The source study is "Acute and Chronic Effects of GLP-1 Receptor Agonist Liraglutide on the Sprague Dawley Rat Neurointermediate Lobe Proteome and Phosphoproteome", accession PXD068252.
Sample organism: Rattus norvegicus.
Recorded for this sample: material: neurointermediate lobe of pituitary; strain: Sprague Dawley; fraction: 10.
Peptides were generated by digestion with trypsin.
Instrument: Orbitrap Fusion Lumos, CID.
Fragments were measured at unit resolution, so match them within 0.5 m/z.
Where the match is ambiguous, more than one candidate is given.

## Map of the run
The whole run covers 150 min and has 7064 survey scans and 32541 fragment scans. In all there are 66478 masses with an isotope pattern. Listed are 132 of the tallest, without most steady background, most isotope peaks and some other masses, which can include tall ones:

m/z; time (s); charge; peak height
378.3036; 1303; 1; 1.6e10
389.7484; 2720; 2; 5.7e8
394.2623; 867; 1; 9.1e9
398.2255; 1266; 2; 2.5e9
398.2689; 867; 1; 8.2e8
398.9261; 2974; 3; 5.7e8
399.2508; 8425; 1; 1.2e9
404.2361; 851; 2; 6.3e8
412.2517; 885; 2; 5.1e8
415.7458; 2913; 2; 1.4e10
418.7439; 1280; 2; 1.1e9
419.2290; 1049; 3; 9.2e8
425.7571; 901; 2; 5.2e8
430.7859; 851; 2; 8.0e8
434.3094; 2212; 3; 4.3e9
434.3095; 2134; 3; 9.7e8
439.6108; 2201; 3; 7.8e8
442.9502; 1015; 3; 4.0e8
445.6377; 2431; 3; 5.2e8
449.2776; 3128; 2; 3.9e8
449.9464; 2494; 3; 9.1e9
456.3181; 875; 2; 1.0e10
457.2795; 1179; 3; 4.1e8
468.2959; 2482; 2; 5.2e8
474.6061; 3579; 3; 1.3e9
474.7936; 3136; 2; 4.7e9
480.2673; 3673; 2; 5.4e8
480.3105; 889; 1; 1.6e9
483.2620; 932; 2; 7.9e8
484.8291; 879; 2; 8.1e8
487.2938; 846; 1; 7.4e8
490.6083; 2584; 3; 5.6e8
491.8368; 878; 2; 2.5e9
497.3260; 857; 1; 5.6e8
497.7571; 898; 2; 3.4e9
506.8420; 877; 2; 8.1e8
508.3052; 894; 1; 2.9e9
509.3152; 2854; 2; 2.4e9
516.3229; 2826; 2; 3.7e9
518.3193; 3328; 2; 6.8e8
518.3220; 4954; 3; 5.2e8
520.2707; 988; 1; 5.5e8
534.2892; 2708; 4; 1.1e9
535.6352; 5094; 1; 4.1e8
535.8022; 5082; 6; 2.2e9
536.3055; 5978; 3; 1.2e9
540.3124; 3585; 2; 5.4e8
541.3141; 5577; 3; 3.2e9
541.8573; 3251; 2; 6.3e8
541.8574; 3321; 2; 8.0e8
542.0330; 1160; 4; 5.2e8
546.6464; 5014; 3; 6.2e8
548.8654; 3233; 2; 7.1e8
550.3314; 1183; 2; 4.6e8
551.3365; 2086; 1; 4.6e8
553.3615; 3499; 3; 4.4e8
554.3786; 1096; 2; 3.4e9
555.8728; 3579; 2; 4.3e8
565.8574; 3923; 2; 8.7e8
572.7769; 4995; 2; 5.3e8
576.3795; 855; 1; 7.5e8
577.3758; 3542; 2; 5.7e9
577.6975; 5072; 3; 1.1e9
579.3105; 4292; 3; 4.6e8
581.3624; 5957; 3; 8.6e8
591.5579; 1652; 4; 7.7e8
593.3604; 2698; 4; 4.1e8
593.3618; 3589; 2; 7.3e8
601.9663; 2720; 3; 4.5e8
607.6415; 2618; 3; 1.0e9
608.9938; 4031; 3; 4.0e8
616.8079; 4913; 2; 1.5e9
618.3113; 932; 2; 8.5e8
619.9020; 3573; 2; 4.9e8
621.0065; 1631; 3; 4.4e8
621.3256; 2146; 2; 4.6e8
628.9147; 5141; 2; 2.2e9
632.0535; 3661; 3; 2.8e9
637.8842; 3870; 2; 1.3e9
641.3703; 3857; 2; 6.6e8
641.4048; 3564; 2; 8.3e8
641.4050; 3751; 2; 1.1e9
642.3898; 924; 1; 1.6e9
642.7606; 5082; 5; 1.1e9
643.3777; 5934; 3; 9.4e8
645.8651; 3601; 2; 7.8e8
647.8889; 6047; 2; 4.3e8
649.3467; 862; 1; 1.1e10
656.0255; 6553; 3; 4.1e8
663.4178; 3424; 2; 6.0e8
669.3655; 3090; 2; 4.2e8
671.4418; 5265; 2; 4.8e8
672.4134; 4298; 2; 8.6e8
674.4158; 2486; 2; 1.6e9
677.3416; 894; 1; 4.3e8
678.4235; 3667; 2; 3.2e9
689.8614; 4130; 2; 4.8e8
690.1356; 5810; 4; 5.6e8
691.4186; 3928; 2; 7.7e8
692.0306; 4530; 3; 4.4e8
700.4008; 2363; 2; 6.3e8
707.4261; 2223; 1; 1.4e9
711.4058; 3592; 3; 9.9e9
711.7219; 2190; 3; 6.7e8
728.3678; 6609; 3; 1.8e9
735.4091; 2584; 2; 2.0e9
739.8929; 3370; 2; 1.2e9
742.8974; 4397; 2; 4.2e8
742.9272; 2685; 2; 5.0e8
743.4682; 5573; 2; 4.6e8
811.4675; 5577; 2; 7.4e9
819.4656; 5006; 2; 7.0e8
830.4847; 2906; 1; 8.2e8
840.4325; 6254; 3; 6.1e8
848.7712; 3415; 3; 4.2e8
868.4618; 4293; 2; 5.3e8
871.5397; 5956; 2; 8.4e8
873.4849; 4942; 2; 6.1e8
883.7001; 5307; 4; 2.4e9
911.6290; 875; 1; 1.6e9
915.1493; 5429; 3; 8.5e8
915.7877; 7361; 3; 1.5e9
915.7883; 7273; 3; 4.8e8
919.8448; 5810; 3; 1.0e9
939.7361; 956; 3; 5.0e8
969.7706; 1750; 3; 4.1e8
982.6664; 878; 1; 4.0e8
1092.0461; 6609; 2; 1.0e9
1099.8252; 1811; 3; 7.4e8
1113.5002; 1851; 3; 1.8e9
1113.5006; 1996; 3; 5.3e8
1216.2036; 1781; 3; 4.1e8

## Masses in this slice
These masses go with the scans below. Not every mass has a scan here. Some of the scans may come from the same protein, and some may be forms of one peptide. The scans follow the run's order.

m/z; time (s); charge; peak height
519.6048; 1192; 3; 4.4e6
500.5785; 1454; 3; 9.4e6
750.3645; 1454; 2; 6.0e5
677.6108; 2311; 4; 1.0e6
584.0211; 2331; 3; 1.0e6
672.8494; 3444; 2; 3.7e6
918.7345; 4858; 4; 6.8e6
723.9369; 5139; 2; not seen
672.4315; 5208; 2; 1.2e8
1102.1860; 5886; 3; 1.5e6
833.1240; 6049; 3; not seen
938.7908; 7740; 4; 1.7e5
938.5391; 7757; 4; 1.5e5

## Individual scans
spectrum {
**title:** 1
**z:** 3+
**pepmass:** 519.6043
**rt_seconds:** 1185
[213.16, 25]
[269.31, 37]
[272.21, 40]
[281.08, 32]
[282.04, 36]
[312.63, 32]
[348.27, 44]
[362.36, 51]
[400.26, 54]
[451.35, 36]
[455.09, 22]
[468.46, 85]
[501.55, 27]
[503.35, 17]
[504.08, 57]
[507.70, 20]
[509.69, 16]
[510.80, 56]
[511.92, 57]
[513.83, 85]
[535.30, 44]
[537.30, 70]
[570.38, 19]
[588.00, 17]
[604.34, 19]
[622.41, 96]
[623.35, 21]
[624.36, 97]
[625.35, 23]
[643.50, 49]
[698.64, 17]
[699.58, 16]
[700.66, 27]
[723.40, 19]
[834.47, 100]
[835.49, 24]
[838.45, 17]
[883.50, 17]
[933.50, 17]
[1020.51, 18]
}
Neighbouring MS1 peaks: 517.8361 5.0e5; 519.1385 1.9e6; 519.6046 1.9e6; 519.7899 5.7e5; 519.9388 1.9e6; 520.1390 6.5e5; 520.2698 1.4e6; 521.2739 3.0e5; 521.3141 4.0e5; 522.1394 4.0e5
Peak identities:
272.21: y2 +PR
400.26: y3 +Q
537.30: y4 +H
269.31: y4++
624.36: y5 +S
723.40: y6 +V
362.36: y6++
838.45: y7 +D
468.46: y8++ +P
511.92: y9++ +S
535.30: b2 +[+304.2071]-TE
622.41: b3 +S
834.47: b5 +PD
933.50: b6 +V
1020.51: b7 +S
510.80: b7++
643.50: b9++ +HQ
604.34: b3-H2O
570.38: b8-H2O++
312.63: y5++ or y8+++
513.83: prec-H2O+++
623.35: b3 isotope
625.35: y5 isotope
835.49: b5 isotope
Candidates:
1) [+304.2071]-TESPDVSHQPR - 0.99

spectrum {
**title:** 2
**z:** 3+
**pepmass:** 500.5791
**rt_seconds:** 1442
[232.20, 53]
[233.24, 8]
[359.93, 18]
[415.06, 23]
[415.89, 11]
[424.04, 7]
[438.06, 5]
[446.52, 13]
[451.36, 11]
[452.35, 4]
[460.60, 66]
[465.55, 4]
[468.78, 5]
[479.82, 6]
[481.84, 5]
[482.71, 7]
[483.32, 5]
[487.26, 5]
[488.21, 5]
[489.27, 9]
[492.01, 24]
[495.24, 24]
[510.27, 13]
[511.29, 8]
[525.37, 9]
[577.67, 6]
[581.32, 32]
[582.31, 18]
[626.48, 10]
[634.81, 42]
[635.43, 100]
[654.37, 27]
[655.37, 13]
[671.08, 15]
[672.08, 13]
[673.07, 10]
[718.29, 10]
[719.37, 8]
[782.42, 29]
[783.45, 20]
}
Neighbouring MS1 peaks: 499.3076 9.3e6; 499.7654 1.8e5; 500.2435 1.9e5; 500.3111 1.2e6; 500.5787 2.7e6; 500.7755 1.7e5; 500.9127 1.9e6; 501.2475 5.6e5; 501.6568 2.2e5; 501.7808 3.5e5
Peak identities:
232.20: y2 +GR
510.27: y4 +YD
581.32: y5 +A
718.29: y6 +H
359.93: y6++
488.21: y8++ +EQ
525.37: b2 +[+304.2071]-GY
654.37: b3 +E
782.42: b4 +Q
460.60: b5++ +H
634.81: b8++ +AYD
451.36: b5-H2O++
655.37: b3 isotope
Candidates:
1) [+304.2071]-GYEQHAYDGR - 0.99

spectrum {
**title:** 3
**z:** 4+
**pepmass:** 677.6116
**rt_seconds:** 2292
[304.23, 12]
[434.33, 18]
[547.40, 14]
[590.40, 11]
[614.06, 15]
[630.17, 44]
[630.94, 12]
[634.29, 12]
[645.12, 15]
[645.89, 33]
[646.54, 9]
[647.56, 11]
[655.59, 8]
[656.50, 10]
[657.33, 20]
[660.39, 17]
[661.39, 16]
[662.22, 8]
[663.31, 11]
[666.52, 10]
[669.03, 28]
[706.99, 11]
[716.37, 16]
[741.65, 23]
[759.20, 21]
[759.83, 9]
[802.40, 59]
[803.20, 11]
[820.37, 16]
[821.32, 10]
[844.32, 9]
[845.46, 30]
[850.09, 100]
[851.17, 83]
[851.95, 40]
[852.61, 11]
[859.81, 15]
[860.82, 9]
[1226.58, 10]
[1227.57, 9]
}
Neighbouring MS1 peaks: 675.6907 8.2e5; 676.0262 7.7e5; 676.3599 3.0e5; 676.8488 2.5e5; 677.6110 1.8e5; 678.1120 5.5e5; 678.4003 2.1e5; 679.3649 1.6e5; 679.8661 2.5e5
Peak identities:
304.23: y2 +ER
820.37: y6
1226.58: y10
614.06: y10++
706.99: y16+++
434.33: b1 +[+304.2071]-E
590.40: b2 +R
741.65: b8++
630.17: b12+++
716.37: b14+++ +EE
845.46: b17+++ +EEE
759.20: b15+++ or y17+++
802.40: b16+++ or y6-H2O
821.32: y6 isotope
1227.57: y10 isotope
Candidates:
1) [+304.2071]-ERPPPPAK[+304.2071]PPPDEEEEER - 0.90

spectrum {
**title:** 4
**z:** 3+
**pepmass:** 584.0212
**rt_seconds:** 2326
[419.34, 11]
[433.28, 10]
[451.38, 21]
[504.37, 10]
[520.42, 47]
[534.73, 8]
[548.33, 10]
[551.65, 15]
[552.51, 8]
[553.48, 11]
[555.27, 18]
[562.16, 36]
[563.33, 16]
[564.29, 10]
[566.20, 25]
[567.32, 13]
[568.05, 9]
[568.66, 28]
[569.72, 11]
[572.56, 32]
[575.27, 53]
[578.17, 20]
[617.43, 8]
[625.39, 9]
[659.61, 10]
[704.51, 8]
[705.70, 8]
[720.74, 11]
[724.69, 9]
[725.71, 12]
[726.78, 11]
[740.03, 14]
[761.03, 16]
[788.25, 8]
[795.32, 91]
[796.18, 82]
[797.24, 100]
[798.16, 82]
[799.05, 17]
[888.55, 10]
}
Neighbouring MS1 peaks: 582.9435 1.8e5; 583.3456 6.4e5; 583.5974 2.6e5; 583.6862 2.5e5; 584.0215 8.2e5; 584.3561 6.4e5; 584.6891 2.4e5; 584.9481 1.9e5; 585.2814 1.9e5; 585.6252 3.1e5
Peak identities:
888.55: y5
659.61: y10++
433.28: b1 +[+304.2071]-Q
504.37: b2 +A
617.43: b3 +L
740.03: b9++
704.51: y3 or b4
578.17: prec-H2O+++
Candidates:
1) [+304.2071]-QALSASPSK[+304.2071]PR - 0.90

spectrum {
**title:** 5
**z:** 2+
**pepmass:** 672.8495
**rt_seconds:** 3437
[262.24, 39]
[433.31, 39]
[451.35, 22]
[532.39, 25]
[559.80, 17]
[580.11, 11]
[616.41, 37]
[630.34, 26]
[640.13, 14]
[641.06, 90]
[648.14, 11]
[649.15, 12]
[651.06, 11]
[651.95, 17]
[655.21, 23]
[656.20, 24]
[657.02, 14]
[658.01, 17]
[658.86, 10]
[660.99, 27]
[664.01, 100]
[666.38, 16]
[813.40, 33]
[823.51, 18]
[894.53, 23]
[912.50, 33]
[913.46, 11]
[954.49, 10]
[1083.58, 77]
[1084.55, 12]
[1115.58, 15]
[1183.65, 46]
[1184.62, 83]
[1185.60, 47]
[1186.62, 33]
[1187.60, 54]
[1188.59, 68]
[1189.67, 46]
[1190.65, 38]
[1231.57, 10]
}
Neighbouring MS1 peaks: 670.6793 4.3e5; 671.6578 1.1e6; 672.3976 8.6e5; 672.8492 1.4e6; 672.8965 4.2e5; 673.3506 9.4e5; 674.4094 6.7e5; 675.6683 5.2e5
Peak identities:
262.24: y2 +SR
666.38: y6
813.40: y7 +F
912.50: y8 +V
433.31: b1 +[+304.2071]-Q
532.39: b2 +V
823.51: b5 +FGS
954.49: b6 +M
1083.58: b7 +E
894.53: y8-H2O
664.01: prec-H2O++
913.46: y8 isotope
1084.55: b7 isotope
Candidates:
1) [+304.2071]-QVFGSMESR - 0.99

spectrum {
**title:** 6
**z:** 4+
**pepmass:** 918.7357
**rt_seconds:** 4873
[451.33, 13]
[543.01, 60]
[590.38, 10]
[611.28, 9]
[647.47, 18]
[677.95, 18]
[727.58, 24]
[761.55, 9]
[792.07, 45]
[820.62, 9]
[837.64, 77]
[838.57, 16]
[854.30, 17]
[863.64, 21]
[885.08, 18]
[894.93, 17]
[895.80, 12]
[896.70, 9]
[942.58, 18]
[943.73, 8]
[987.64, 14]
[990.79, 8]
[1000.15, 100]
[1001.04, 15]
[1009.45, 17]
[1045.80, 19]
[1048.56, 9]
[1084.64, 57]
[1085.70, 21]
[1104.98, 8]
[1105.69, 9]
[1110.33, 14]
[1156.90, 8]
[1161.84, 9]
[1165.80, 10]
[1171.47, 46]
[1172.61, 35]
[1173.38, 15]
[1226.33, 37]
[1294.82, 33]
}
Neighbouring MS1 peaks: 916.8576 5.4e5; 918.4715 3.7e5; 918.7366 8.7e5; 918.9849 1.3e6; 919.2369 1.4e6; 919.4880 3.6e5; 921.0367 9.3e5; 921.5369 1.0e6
Peak identities:
451.33: y1 +K[+304.2071]
647.47: y3 +PV
761.55: y4 +N
987.64: y6 +PE
1084.64: y7 +P
543.01: y7++
611.28: y8++ +H
837.64: y12++
894.93: y13++ +D
1045.80: y16++ +GED
1110.33: y17++ +E
677.95: b6++
727.58: b7++ +V
792.07: b8++ +E
885.08: b10++ +GE
942.58: b11++ +D
1000.15: b12++ +D
1048.56: b13++ +P
1104.98: b14++ +I
1161.84: b15++ +L
1226.33: b16++ +E
1294.82: b17++ +H
863.64: b17+++
1009.45: b21+++
990.79: b12-H2O++
820.62: b9++ or b2-H2O
1085.70: y7 isotope
Candidates:
1) [+304.2071]-K[+304.2071]TEEEEVEGEDDPILEHPPENPVK[+304.2071] - 0.99

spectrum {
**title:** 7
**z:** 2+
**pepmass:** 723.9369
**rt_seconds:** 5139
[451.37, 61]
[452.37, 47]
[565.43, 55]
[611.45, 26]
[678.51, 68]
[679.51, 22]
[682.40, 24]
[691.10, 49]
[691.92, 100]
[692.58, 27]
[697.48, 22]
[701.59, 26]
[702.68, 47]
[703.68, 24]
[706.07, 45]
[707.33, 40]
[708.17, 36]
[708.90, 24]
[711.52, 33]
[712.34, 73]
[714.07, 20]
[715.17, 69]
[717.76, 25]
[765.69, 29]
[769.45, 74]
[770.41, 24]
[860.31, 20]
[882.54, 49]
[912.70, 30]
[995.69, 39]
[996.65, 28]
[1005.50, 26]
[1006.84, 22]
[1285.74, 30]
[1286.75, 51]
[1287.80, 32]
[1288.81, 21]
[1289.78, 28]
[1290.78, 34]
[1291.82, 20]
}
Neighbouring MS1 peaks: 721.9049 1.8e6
Peak identities:
451.37: y1 +K[+304.2071]
611.45: y2 +C[+57.0215]
682.40: y3 +A
769.45: y4 +S
882.54: y5 +I
995.69: y6 +L
565.43: b2 +[+304.2071]-FL
678.51: b3 +I
996.65: b6 +SAC[+57.0215]
715.17: prec-H2O++
679.51: b3 isotope
770.41: y4 isotope
Candidates:
1) [+304.2071]-FLISAC[+57.0215]K[+304.2071] - 0.99

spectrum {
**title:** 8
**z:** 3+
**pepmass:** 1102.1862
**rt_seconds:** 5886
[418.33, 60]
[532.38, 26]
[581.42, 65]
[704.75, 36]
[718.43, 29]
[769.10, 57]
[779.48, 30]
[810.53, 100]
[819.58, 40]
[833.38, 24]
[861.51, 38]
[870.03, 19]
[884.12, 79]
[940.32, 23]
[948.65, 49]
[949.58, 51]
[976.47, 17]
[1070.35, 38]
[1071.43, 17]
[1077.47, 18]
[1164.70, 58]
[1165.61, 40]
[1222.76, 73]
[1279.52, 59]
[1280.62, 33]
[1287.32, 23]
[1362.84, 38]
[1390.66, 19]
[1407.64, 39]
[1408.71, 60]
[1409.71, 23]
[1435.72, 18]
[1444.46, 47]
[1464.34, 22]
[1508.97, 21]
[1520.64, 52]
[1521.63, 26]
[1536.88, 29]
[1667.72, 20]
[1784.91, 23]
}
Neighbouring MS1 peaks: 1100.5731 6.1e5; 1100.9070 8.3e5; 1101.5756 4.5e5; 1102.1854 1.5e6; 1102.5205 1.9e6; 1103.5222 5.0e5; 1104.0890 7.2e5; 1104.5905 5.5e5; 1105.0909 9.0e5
Peak identities:
532.38: y6
718.43: y8 +GE
833.38: y9 +D
1077.47: y11 +ED
1164.70: y12 +S
1279.52: y13 +D
1407.64: y14 +Q
1520.64: y15 +L
1667.72: y16 +F
1222.76: y20++
1287.32: y21++ +E
1362.84: y22++ +C[+47.9847]
1444.46: y23++ +Y
418.33: b1 +[+304.2071]-I
581.42: b2 +Y
861.51: b4 +C[+47.9847]E
976.47: b5 +D
1408.71: b6 +K[+304.2071]
1536.88: b7 +Q
769.10: b7++
819.58: b8++ +T
1784.91: b9 +F
1508.97: b21++
1464.34: b20-H2O++
704.75: y14++ or b6++
948.65: y10 or y18++
1390.66: y14-NH3 or b6-H2O
1165.61: y12 isotope
1280.62: y13 isotope
1409.71: b6 isotope
1521.63: y15 isotope
Candidates:
1) [+304.2071]-IYC[+47.9847]EDK[+304.2071]QTFLQDSEDDGETAAGGR - 0.85
2) anything else - 0.15

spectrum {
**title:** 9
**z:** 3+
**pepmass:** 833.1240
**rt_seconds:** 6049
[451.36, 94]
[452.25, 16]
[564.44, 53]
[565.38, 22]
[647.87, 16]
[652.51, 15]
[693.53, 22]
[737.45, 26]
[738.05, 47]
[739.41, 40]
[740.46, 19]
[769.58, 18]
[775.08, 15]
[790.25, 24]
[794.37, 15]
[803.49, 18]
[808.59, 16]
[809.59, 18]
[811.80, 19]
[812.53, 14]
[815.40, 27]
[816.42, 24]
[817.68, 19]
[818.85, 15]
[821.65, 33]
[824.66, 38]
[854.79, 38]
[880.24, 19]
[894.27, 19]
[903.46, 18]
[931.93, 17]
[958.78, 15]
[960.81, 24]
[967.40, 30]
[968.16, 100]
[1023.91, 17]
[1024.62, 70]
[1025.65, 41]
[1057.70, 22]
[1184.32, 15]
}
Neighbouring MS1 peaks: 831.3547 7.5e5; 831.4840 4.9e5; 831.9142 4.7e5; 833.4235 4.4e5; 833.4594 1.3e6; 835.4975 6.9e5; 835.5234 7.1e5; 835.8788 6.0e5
Peak identities:
451.36: y1 +K[+304.2071]
564.44: y2 +I
693.53: y3 +E
821.65: y4 +Q
737.45: y10++
880.24: y13++ +SPT
1024.62: b6
775.08: b11++
967.40: b14++ +QQE
739.41: b10++ or b3
452.25: y1 isotope
565.38: y2 isotope
1025.65: b6 isotope
Candidates:
1) [+304.2071]-TFWSPTPQLDAQQEIK[+304.2071] - 0.90

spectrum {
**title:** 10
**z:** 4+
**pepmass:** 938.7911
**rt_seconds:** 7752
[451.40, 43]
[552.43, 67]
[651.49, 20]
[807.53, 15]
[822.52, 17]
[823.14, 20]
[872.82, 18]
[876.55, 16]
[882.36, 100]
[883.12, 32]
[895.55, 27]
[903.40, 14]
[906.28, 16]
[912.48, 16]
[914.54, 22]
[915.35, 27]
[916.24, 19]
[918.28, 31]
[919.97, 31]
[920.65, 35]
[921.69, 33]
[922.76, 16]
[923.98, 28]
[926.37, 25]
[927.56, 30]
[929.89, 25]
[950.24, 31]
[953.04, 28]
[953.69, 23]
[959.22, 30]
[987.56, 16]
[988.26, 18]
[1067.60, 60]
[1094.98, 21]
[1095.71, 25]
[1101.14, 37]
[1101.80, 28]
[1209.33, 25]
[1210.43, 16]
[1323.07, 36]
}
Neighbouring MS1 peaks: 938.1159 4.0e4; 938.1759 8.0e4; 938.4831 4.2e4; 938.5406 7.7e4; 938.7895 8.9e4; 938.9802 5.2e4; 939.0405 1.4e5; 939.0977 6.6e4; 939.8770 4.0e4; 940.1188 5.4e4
Peak identities:
451.40: y1 +K[+304.2071]
552.43: y2 +T
651.49: y3 +V
895.55: y5 +DE
918.28: y14++
953.69: y15++ +A
1101.80: y26+++
822.52: b11++
923.98: b13++ +TT
959.22: b14++ +A
987.56: b15++ +G
1209.33: b19++
1323.07: b21++ +QV
950.24: b14-H2O++
Candidates:
1) [+304.2071]-GSPK[+304.2071]PAVVEAVTTAGSQDIQVLVDEVTK[+304.2071] selected as M+1 - 0.90

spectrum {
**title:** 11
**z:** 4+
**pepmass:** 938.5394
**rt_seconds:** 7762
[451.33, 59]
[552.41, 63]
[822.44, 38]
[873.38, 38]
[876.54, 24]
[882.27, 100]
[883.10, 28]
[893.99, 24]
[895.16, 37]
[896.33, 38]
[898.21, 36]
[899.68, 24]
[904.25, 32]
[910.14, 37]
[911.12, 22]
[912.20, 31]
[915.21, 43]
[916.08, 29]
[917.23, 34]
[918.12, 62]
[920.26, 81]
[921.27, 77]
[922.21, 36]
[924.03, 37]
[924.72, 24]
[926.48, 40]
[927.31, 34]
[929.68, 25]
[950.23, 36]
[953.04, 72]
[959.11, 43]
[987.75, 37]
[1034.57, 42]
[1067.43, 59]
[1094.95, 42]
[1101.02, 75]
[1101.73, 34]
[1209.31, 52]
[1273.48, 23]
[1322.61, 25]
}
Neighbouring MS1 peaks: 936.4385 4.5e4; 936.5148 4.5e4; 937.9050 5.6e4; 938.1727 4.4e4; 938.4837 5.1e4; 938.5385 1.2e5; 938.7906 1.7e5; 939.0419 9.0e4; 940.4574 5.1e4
Peak identities:
451.33: y1 +K[+304.2071]
552.41: y2 +T
918.12: y14++
1101.73: y26+++
822.44: b11++
873.38: b12++ +T
959.11: b14++ +TA
987.75: b15++ +G
1209.31: b19++
1273.48: b20++ +Q
1322.61: b21++ +V
Candidates:
1) [+304.2071]-GSPK[+304.2071]PAVVEAVTTAGSQDIQVLVDEVTK[+304.2071] - 0.90

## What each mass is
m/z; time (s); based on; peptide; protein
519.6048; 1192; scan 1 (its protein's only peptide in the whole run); [+304.2071]-TESPDVSHQPR; Fam114a2 (rests on one peptide)
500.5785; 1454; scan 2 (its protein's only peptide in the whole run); [+304.2071]-GYEQHAYDGR; RT1-Aw2 (rests on one peptide)
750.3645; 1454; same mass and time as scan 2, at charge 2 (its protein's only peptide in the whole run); [+304.2071]-GYEQHAYDGR; RT1-Aw2 (rests on one peptide)
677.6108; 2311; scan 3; [+304.2071]-ERPPPPAK[+304.2071]PPPDEEEEER; Anks1a
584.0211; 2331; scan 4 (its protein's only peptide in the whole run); [+304.2071]-QALSASPSK[+304.2071]PR; Terf2 (rests on one peptide)
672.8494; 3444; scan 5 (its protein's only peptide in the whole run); [+304.2071]-QVFGSMESR; Pnma2 (rests on one peptide)
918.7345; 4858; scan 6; [+304.2071]-K[+304.2071]TEEEEVEGEDDPILEHPPENPVK[+304.2071]; Impact
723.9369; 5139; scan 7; [+304.2071]-FLISAC[+57.0215]K[+304.2071]; Strap
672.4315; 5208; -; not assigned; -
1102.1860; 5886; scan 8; [+304.2071]-IYC[+47.9847]EDK[+304.2071]QTFLQDSEDDGETAAGGR; Impact
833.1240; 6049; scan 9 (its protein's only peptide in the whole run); [+304.2071]-TFWSPTPQLDAQQEIK[+304.2071]; Wdr41 (rests on one peptide)
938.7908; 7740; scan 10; [+304.2071]-GSPK[+304.2071]PAVVEAVTTAGSQDIQVLVDEVTK[+304.2071] selected as M+1; Mars1
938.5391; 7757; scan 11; [+304.2071]-GSPK[+304.2071]PAVVEAVTTAGSQDIQVLVDEVTK[+304.2071]; Mars1

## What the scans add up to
- Scans 6 and 8: 2 peptides of Protein IMPACT (Impact, Q5GFD9). These scans cover residues 129-152 and 222-245 of its 317 residues.